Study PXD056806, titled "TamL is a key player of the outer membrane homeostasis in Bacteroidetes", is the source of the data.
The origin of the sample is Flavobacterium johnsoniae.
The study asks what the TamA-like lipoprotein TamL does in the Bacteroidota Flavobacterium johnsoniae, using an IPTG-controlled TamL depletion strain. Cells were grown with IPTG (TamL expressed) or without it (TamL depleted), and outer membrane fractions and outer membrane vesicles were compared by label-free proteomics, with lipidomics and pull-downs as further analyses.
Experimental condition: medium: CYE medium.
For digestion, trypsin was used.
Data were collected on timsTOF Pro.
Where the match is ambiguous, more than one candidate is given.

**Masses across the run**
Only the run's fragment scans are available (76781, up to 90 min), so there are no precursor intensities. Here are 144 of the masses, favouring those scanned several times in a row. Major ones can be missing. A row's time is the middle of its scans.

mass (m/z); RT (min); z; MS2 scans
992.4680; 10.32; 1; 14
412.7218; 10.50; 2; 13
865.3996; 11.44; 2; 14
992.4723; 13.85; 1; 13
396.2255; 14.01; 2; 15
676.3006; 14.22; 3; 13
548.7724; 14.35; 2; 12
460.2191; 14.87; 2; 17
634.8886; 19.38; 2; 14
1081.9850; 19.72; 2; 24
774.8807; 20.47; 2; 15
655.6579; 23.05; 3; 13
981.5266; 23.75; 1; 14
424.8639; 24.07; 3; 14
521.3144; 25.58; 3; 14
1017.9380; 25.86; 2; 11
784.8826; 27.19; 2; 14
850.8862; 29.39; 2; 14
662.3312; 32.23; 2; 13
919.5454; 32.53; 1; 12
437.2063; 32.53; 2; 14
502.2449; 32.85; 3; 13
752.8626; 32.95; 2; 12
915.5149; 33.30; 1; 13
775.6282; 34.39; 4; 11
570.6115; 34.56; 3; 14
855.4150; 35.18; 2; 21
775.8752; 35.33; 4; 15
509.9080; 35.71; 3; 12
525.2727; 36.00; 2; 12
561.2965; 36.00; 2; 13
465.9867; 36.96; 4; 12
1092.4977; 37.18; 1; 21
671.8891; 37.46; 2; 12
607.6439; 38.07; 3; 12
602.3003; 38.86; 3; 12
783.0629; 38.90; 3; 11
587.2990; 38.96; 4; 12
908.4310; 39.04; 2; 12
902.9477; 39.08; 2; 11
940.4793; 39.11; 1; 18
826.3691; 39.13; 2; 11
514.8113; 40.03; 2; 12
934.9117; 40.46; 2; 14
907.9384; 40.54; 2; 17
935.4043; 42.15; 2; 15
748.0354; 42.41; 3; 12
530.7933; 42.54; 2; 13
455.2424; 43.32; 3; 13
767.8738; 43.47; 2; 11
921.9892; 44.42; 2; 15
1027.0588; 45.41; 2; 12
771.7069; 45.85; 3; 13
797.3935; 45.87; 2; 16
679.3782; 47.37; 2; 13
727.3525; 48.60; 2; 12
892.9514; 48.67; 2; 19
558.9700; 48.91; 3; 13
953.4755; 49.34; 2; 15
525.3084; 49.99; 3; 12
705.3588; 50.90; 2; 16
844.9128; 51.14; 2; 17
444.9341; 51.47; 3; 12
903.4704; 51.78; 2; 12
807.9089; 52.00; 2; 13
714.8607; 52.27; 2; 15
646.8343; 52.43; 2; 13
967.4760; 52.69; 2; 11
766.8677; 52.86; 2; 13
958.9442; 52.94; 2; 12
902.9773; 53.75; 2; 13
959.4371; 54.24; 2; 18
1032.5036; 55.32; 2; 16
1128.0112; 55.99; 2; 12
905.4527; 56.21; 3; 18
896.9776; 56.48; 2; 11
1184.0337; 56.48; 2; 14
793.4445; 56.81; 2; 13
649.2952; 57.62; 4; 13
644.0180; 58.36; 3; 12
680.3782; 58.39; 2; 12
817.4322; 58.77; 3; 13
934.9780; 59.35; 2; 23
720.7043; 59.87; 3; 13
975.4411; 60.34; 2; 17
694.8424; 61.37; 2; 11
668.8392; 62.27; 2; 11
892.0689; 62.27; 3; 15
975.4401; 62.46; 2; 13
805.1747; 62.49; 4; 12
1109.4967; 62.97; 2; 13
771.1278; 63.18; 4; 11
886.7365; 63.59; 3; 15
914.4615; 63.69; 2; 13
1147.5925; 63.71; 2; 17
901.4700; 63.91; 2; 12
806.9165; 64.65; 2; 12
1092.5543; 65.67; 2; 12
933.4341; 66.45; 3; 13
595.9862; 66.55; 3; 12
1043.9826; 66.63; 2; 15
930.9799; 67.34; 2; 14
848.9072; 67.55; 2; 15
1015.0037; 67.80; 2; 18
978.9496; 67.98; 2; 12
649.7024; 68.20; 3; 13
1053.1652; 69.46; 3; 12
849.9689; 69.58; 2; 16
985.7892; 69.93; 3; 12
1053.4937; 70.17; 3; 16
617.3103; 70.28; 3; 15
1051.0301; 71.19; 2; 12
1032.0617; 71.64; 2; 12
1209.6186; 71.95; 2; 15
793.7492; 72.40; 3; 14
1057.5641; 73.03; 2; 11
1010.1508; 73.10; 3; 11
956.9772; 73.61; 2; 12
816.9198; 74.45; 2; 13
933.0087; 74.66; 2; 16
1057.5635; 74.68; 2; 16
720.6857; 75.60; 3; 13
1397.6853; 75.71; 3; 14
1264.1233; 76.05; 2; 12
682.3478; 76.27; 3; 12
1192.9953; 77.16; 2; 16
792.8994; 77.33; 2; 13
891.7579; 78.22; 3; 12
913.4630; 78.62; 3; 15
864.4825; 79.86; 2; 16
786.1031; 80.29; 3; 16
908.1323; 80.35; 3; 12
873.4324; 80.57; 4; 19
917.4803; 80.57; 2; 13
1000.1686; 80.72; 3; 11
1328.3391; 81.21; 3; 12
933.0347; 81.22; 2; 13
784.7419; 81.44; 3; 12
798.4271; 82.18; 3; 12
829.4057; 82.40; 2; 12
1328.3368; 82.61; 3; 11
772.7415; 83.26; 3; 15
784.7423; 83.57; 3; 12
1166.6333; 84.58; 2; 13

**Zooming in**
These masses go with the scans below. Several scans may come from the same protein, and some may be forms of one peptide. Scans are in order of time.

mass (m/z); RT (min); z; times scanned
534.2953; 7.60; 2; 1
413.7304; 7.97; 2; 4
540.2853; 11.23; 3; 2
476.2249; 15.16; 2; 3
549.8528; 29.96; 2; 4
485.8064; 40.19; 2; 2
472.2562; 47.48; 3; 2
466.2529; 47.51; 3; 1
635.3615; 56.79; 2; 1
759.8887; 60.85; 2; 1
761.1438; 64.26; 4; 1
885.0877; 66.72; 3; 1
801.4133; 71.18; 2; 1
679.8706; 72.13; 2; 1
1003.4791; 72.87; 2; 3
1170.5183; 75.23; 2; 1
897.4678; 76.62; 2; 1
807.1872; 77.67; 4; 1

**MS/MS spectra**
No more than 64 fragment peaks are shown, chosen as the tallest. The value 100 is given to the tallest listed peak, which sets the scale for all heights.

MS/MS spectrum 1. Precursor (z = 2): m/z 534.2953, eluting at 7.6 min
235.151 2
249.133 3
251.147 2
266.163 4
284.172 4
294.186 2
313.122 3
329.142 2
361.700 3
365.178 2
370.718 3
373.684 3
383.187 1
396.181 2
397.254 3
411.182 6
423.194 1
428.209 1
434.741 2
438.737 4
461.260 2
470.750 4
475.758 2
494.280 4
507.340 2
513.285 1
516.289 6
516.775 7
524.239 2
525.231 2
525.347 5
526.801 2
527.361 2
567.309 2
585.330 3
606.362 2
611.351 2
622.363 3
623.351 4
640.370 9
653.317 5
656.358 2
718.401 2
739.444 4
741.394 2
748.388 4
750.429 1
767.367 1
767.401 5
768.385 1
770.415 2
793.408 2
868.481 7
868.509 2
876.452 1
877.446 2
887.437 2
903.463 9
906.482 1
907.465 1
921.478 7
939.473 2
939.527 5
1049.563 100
Ion assignments: 284.17 (y2+ +HK); 397.25 (y3+ +L); 525.35 (y4+ +K); 640.37 (y5+ +D); 739.44 (y6+ +V); 868.48 (y7+ +E); 434.74 (y7++); 939.53 (y8+ +A); 329.14 (b3+ +QAE); 428.21 (b4+ +V); 921.48 (b8+); 507.34 (y4-H2O+); 622.36 (y5-H2O+); 623.35 (y5-NH3+); 461.26 (y8-H2O++); 411.18 (b4-NH3+); 525.23 (b5-H2O+); 653.32 (b6-H2O+); 767.40 (b7-NH3+); 903.46 (b8-H2O+)
Possible identities: {"QAEVDKLHK": "secure"}

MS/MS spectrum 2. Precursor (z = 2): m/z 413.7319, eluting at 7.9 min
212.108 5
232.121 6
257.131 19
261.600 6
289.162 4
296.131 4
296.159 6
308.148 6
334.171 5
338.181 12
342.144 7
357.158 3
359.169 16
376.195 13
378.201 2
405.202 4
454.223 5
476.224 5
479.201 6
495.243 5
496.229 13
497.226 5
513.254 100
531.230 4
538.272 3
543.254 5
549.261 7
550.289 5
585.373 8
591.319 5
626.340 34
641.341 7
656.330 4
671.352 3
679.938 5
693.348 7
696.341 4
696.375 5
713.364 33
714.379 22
Ion assignments: 289.16 (y2+ +NR); 376.20 (y3+ +S); 513.25 (y4+ +H); 257.13 (y4++); 626.34 (y5+ +I); 713.36 (y6+ +S); 359.17 (y3-NH3+); 495.24 (y4-H2O+); 496.23 (y4-NH3+); 696.34 (y6-NH3+); 338.18 (int(SIH))
Possible identities: {"LSIHSNR": "secure"}

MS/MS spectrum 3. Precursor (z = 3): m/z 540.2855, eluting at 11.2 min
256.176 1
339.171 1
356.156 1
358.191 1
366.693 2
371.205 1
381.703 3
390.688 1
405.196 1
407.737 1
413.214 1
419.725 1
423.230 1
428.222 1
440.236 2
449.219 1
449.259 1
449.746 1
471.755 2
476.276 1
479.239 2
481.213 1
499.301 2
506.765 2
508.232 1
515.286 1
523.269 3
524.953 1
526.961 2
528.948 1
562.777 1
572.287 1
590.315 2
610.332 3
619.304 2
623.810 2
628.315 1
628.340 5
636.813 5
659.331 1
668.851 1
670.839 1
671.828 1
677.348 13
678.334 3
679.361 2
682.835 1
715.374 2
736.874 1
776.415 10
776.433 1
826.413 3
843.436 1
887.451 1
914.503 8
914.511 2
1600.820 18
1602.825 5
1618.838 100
Ion assignments: 476.28 (y4+); 590.32 (y5+ +N); 677.35 (y6+ +S); 339.17 (y6++); 776.42 (y7+ +V); 256.18 (b2+ +VR); 371.21 (b3+ +D); 499.30 (b4+ +K); 628.34 (b5+ +E); 715.37 (b6+ +S); 358.19 (b6++); 843.44 (b7+ +Q); 471.76 (b8++ +V); 572.29 (b10++ +SN); 636.81 (b11++ +E); 736.87 (b13++ +LS); 659.33 (y6-H2O+); 887.45 (y8-NH3+); 610.33 (b5-H2O+); 826.41 (b7-NH3+); 413.21 (b7-H2O++); 506.77 (b9-NH3++); 1618.84 (parent+)
Possible identities: {"VRDKESQVSNELSK": "secure"}

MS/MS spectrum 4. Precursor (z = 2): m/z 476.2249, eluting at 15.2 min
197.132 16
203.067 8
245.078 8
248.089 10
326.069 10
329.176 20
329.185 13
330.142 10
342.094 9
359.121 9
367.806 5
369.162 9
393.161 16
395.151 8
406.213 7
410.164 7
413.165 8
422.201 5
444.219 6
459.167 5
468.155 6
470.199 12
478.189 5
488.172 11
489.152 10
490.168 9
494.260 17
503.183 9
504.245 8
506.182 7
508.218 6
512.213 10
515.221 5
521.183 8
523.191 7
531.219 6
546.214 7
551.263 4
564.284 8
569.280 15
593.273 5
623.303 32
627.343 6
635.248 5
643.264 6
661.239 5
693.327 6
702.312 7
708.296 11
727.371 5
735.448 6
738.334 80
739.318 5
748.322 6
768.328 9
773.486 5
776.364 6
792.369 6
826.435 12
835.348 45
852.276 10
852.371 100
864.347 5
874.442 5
Ion assignments: 494.26 (y4+); 623.30 (y5+ +E); 738.33 (y6+ +D); 852.37 (y7+ +N); 329.19 (y3-H2O+); 835.35 (y7-NH3+); 359.12 (int(NDE))
Possible identities: {"VNDEFEAK": "secure"}

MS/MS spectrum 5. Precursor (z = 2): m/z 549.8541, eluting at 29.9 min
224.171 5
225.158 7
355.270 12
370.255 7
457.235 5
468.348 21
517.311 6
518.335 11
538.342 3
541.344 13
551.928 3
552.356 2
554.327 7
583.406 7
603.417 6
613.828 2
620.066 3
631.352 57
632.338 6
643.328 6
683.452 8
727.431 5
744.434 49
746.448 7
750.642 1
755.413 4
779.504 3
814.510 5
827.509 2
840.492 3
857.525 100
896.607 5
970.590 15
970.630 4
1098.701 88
Ion assignments: 517.31 (y4+); 631.35 (y5+ +N); 744.43 (y6+ +I); 857.53 (y7+ +I); 970.59 (y8+ +I); 355.27 (b3+ +KII); 468.35 (b4+ +I); 683.45 (b6+ +NT); 840.49 (y7-NH3+); 225.16 (b2-NH3+); 779.50 (b7-NH3+); 541.34 (parent-NH3++); 1098.70 (parent+)
Possible identities: {"KIIINTIQR": "secure"}

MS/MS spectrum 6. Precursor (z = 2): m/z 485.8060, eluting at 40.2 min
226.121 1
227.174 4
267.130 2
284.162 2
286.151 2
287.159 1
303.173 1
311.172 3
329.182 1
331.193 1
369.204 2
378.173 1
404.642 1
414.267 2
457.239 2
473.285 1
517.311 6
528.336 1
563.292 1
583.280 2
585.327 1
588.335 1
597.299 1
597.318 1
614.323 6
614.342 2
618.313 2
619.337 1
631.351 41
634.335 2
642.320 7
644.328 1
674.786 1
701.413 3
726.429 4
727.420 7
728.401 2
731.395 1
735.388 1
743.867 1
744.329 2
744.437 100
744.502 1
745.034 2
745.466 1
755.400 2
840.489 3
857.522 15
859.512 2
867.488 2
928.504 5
Relative to scan 5, the neutral mass is about 128.10 Da lighter. Shared peaks include that scan's y4+, y5+, y6+ and y7+. Moved by the same mass: scan 5's b3+ to 227.17 (b2+ here).
Ion assignments: 303.17 (y2+ +QR); 517.31 (y4+ +TI); 631.35 (y5+ +N); 744.44 (y6+ +I); 857.52 (y7+ +I); 227.17 (b2+ +II); 286.15 (y2-NH3+); 614.32 (y5-NH3+); 726.43 (y6-H2O+); 727.42 (y6-NH3+); 840.49 (y7-NH3+); 311.17 (int(INT-H2O)); 329.18 (int(INT)); 457.24 (int(NTIQ))
Possible identities: {"IIINTIQR": "secure"}

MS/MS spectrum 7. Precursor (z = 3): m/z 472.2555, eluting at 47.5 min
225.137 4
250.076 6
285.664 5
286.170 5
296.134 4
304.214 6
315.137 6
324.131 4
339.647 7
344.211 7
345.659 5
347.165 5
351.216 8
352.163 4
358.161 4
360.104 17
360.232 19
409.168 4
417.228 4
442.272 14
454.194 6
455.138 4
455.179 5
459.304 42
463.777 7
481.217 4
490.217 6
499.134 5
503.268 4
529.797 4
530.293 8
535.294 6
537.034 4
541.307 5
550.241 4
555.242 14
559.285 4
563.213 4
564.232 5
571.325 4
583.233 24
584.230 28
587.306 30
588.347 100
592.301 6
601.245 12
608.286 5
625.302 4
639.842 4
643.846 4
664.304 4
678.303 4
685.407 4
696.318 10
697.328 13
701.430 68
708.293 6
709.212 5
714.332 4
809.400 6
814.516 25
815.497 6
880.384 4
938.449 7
Ion assignments: 360.23 (y3+ +GKR); 459.30 (y4+ +V); 588.35 (y5+ +E); 701.43 (y6+ +I); 351.22 (y6++); 814.52 (y7+ +I); 529.80 (y9++ +DE); 587.31 (y10++ +D); 643.85 (y11++ +I); 601.25 (b5+); 714.33 (b6+ +I); 442.27 (y4-NH3+); 571.33 (y5-NH3+); 454.19 (b4-H2O+); 455.18 (b4-NH3+); 583.23 (b5-H2O+); 696.32 (b6-H2O+); 809.40 (b7-H2O+); 938.45 (b8-H2O+); 358.16 (int(DEI)); 360.10 (int(DDE))
Possible identities: {"QIDDEIIEVGKR": "secure"}

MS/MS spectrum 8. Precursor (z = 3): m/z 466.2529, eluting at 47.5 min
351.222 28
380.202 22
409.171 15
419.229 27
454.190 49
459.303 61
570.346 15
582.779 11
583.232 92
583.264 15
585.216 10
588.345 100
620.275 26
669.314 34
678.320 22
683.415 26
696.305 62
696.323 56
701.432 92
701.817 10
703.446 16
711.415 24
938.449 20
Ion assignments: 459.30 (y4+); 588.35 (y5+ +E); 701.43 (y6+ +I); 351.22 (y6++); 454.19 (b4+); 583.23 (b5+ +E); 696.32 (b6+ +I); 938.45 (b8+ +IE); 570.35 (y5-H2O+); 683.42 (y6-H2O+); 678.32 (b6-H2O+)
Possible identities: {"QID[Dehydrated]DEIIEVGKR": "outside chance", "QIDD[Dehydrated]EIIEVGKR": "outside chance", "QIDDE[Dehydrated]IIEVGKR": "outside chance"}
The peaks do not settle the modification site.

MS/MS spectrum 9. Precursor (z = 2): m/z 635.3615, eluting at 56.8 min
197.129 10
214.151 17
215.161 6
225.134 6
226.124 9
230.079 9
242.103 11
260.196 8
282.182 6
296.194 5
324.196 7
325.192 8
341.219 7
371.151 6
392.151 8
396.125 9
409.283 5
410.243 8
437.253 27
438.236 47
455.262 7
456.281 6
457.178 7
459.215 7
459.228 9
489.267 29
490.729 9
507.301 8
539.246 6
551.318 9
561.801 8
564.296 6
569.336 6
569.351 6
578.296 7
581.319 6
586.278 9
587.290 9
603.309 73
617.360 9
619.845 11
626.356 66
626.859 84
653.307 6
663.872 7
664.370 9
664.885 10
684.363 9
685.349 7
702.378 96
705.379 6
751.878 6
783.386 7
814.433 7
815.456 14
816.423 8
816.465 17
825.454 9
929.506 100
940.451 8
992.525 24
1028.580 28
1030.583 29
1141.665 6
Ion assignments: 260.20 (y2+ +IK); 489.27 (y4+ +DN); 603.31 (y5+ +N); 702.38 (y6+ +V); 815.46 (y7+ +L); 929.51 (y8+ +N); 1028.58 (y9+ +V); 1141.67 (y10+ +L); 341.22 (b3+ +QLV); 455.26 (b4+ +N); 586.28 (y5-NH3+); 684.36 (y6-H2O+); 685.35 (y6-NH3+); 437.25 (b4-H2O+); 438.24 (b4-NH3+); 551.32 (b5-NH3+); 992.53 (b9-H2O+); 626.36 (parent-H2O++); 230.08 (int(ND)); 626.86 (parent-H2O++ iso1)
Possible identities: {"QLVNLVNDNIK": "secure"}

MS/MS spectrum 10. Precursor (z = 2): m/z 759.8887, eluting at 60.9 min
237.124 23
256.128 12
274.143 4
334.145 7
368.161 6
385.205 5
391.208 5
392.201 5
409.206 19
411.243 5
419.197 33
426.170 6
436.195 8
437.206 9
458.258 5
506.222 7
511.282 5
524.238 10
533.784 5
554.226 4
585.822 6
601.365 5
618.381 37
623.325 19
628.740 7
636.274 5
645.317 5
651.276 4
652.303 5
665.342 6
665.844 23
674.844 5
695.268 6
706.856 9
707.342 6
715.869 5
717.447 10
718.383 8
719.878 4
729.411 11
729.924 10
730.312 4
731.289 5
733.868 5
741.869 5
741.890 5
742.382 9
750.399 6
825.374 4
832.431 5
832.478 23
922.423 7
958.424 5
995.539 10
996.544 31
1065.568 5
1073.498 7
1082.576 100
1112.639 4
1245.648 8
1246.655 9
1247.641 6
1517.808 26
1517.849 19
Ion assignments: 618.38 (y6+); 717.45 (y7+ +V); 832.48 (y8+ +D); 995.54 (y9+ +Y); 1082.58 (y10+ +S); 1245.65 (y11+ +Y); 623.33 (y11++); 274.14 (b3+ +ATT); 437.21 (b4+ +Y); 524.24 (b5+ +S); 958.42 (b9+); 601.37 (y6-NH3+); 1065.57 (y10-NH3+); 665.34 (y12-NH3++); 715.87 (y13-NH3++); 256.13 (b3-H2O+); 419.20 (b4-H2O+); 506.22 (b5-H2O+); 1246.66 (y11+ iso1)
Possible identities: {"ATTYSYDVGLTSLK": "secure"}

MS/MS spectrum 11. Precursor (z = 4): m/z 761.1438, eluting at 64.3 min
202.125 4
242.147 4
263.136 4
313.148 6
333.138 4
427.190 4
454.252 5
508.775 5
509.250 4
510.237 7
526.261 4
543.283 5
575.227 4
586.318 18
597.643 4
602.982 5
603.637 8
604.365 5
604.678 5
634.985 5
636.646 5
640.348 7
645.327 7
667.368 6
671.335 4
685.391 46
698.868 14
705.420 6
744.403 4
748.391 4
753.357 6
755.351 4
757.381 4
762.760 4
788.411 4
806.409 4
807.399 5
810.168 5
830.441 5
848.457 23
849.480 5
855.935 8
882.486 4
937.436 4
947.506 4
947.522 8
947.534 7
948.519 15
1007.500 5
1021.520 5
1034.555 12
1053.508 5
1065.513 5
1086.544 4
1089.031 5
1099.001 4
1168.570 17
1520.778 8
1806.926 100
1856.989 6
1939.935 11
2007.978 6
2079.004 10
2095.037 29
Ion assignments: 604.37 (y5+); 202.13 (y5+++); 705.42 (y6+ +T); 1021.52 (y9+ +DSN); 1168.57 (y10+ +F); 1806.93 (y16+); 602.98 (y16+++); 2007.98 (y18+ +SN); 2095.04 (y19+ +S); 586.32 (b5+); 685.39 (b6+ +V); 848.46 (b7+ +Y); 947.52 (b8+ +V); 1034.56 (b9+ +S); 1089.03 (y20-NH3++); 667.37 (b6-H2O+); 830.44 (b7-H2O+); 508.78 (b9-H2O++); 526.26 (int(PSQVN))
Possible identities: {"KTDQLVYVSSNPSQVNIFDSNTESLKK": "probable"}

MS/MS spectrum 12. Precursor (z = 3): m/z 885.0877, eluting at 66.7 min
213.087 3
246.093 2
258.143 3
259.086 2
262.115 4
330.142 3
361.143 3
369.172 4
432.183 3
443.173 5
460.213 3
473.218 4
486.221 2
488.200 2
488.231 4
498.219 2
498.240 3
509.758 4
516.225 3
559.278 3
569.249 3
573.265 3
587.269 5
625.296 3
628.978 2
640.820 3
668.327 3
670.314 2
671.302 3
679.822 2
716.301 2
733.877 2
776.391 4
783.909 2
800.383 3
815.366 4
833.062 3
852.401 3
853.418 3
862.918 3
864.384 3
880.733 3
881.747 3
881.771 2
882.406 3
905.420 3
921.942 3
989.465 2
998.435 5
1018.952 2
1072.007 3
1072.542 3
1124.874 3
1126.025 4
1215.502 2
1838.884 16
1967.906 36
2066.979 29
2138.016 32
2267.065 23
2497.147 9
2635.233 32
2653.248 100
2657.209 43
Ion assignments: 776.39 (y7+); 905.42 (y8+ +E); 509.76 (y9++ +I); 862.92 (y15++); 1838.88 (y16+ +N); 1967.91 (y17+ +E); 2066.98 (y18+ +V); 2138.02 (y19+ +A); 2267.07 (y20+ +E); 2497.15 (y22+ +TE); 258.14 (b3+ +VGT); 516.23 (b5+ +EE); 587.27 (b6+ +A); 815.37 (b8+ +VE); 369.17 (b4-H2O+); 498.22 (b5-H2O+); 569.25 (b6-H2O+); 668.33 (b7-H2O+); 488.23 (a5+); 2653.25 (parent+)
Possible identities: {"VGTEEAVENC[Carbamidomethyl]VSVFNIESDDVKGR": "probable"}

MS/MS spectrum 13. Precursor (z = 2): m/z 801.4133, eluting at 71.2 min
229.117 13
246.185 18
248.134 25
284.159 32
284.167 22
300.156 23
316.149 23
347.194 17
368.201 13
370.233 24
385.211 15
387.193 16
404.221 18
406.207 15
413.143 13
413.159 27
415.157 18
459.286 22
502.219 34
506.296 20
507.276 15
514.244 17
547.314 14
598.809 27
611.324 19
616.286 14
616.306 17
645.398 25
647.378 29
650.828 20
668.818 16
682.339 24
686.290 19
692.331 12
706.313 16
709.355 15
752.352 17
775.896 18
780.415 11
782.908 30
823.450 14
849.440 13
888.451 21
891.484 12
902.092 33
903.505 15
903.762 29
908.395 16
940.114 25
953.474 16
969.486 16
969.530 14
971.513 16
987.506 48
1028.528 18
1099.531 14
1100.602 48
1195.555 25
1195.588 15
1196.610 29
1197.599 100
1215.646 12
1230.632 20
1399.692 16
Ion assignments: 459.29 (y4+); 888.45 (y7+ +NEW); 1100.60 (y9+ +LV); 1215.65 (y10+ +D); 709.36 (y12++ +DS); 300.16 (b3+ +ALD); 387.19 (b4+ +S); 502.22 (b5+ +D); 969.53 (y8-H2O+); 1399.69 (y12-H2O+)
Possible identities: {"ALDSDLVNEWAIQK": "probable"}

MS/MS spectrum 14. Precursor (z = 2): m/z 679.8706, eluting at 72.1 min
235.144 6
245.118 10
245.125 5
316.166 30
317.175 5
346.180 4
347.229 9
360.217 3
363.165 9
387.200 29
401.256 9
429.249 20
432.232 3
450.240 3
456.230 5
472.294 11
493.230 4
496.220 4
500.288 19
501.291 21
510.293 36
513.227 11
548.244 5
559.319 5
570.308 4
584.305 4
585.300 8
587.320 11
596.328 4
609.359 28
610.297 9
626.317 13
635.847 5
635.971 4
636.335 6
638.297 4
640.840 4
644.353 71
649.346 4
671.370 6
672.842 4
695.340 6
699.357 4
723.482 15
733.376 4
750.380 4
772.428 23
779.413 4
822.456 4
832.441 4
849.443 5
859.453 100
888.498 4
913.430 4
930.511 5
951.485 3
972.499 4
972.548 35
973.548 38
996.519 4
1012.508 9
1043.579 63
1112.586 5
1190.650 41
Ion assignments: 347.23 (y3+ +VTK); 510.29 (y4+ +Y); 609.36 (y5+ +V); 772.43 (y6+ +Y); 859.45 (y7+ +S); 972.55 (y8+ +L); 1043.58 (y9+ +A); 1190.65 (y10+ +F); 644.35 (y11++ +P); 316.17 (b3+ +APF); 387.20 (b4+ +A); 500.29 (b5+ +L); 587.32 (b6+ +S); 750.38 (b7+ +Y); 849.44 (b8+ +V); 1012.51 (b9+ +Y); 635.85 (y11-NH3++); 472.29 (a5+); 671.37 (parent-NH3++); 429.25 (int(PFAL)); 973.55 (y8+ iso1)
Possible identities: {"APFALSYVYVTK": "secure"}

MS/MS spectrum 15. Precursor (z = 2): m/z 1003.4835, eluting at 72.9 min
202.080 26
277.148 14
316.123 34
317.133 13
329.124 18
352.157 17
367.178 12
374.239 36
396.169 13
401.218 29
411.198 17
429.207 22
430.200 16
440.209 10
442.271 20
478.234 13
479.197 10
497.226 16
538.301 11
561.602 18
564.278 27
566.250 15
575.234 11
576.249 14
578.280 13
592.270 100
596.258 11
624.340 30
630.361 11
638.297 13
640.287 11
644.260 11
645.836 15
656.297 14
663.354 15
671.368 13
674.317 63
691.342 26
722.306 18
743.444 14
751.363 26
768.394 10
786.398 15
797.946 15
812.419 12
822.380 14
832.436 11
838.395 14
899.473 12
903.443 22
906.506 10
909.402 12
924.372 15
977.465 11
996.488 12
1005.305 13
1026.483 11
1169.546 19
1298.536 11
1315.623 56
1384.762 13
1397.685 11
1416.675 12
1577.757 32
Ion assignments: 374.24 (y3+ +LNK); 624.34 (y5+ +SY); 1315.62 (y11+); 1577.76 (y13+ +YV); 202.08 (b2+ +SN); 316.12 (b3+ +N); 429.21 (b4+ +I); 592.27 (b5+ +Y); 691.34 (b6+ +V); 838.40 (b7+ +F); 1397.69 (y12-NH3+); 411.20 (b4-H2O+); 674.32 (b6-NH3+); 564.28 (a5+)
Possible identities: {"SNNIYVFNDSDLSYLNK": "secure"}

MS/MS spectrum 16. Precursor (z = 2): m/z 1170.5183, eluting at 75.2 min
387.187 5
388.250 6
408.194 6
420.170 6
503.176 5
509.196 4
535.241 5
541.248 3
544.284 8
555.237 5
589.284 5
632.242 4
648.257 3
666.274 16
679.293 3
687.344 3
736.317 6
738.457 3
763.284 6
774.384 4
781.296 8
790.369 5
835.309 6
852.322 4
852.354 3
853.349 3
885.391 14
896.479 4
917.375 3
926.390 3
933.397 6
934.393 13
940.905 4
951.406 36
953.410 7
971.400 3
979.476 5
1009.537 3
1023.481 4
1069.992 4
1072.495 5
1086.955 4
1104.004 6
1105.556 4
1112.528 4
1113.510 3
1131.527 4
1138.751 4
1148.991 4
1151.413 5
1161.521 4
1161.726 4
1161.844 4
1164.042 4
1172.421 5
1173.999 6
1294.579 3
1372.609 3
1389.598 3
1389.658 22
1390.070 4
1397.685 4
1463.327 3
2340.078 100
Ion assignments: 535.24 (y5+); 736.32 (y7+ +SN); 1389.66 (y12+); 1069.99 (y19++); 1113.51 (y20++ +S); 666.27 (b6+); 781.30 (b7+ +D); 852.32 (b8+ +A); 951.41 (b9+ +V); 1372.61 (y12-NH3+); 648.26 (b6-H2O+); 763.28 (b7-H2O+); 835.31 (b8-NH3+); 933.40 (b9-H2O+); 934.39 (b9-NH3+); 1161.52 (parent-H2O++); 408.19 (int(PYF))
Possible identities: {"NSAETYDAVPYFVFSNSTGDR": "probable"}

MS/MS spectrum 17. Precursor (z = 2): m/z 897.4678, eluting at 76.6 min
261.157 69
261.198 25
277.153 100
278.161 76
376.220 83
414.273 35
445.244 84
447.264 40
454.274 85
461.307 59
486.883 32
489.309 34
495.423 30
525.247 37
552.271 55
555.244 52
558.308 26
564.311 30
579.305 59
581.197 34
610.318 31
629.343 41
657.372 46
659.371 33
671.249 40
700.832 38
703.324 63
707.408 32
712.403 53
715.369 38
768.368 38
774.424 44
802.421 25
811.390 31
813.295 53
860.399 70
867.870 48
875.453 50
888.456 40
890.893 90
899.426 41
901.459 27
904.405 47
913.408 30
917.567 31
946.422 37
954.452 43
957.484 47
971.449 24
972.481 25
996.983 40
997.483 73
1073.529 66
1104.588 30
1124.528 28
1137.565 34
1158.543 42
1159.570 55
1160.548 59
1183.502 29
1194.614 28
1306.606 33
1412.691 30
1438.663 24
Ion assignments: 657.37 (y5+); 957.48 (y8+ +GDQ); 1158.54 (y10+ +SN); 277.15 (b2+ +LY); 376.22 (b3+ +V); 489.31 (b4+ +I); 1137.57 (b10+); 454.27 (y4-NH3+); 1306.61 (b11-NH3+); 888.46 (parent-H2O++)
Possible identities: {"LYVIFSNGDQWNPIK": "probable"}

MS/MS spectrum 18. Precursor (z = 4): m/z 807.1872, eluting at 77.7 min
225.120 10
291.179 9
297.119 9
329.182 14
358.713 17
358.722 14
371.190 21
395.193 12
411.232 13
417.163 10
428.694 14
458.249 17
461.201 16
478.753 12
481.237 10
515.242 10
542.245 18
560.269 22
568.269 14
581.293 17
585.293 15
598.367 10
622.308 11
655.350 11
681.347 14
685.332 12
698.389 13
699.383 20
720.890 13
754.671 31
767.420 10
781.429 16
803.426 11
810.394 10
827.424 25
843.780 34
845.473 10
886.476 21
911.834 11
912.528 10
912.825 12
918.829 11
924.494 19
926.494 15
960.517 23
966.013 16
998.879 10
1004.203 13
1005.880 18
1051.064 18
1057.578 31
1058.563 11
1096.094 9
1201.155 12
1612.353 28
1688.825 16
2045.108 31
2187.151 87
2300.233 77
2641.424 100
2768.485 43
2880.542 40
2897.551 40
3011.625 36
Ion assignments: 358.72 (y7++); 845.47 (y8+ +E); 886.48 (y16++); 2187.15 (y21+); 2300.23 (y22+ +I); 767.42 (y22+++); 2641.42 (y25+ +LEV); 2897.55 (y27+ +QQ); 329.18 (b3+ +SQL); 585.29 (b5+ +QQ); 698.39 (b6+ +L); 827.42 (b7+ +E); 926.49 (b8+ +V); 960.52 (b27+++); 2880.54 (y27-NH3+); 568.27 (b5-NH3+); 810.39 (b7-NH3+); 371.19 (int(QLE)); 417.16 (int(SAEE))
Possible identities: {"SQLQQLEVISGLSAEEAKEQLVEGLKAEAK": "probable"}

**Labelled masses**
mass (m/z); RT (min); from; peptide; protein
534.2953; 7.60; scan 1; QAEVDKLHK; rny
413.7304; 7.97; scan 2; LSIHSNR; ftsX
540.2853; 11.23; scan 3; VRDKESQVSNELSK; rny
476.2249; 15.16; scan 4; VNDEFEAK; rny
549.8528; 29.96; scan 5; KIIINTIQR; rny
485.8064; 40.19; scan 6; IIINTIQR; rny
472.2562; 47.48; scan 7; QIDDEIIEVGKR; rny
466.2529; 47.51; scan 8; QID[Dehydrated]DEIIEVGKR (only a guess); rny, if the peptide is right
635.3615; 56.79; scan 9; QLVNLVNDNIK; ftsX
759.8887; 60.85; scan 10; ATTYSYDVGLTSLK; Superfamily II DNA or RNA helicase (A0A1M6TNR7)
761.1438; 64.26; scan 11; KTDQLVYVSSNPSQVNIFDSNTESLKK; Hypothetical lipoprotein (A5FK45)
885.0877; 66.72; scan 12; VGTEEAVENC[Carbamidomethyl]VSVFNIESDDVKGR; rny
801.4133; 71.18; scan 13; ALDSDLVNEWAIQK; Hypothetical lipoprotein (A5FK45)
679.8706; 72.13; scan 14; APFALSYVYVTK; ftsX
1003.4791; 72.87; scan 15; SNNIYVFNDSDLSYLNK; Hypothetical lipoprotein (A5FK45)
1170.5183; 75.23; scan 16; NSAETYDAVPYFVFSNSTGDR; Hypothetical lipoprotein (A5FK45)
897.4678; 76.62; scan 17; LYVIFSNGDQWNPIK; Hypothetical lipoprotein (A5FK45)
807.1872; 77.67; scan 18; SQLQQLEVISGLSAEEAKEQLVEGLKAEAK; rny

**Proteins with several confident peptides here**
- Scans 1, 3, 4, 5, 6, 7, 12 and 18: 8 peptides of Ribonuclease Y (rny, A5FNQ7). These scans cover residues 90-103, 107-114, 129-167, 191-223 and 293-304 of its 519 residues. Scan 8 may belong here too.
- Scans 2, 9 and 14: 3 peptides of Cell division protein FtsX (ftsX, A5FMG4). These scans cover residues 77-88, 151-161 and 188-194 of its 291 residues.
- Scans 11, 13, 15, 16 and 17: 5 peptides of Hypothetical lipoprotein (Fjoh_1394, A5FK45). These scans cover residues 46-72, 270-301, 314-334 and 341-354 of its 358 residues.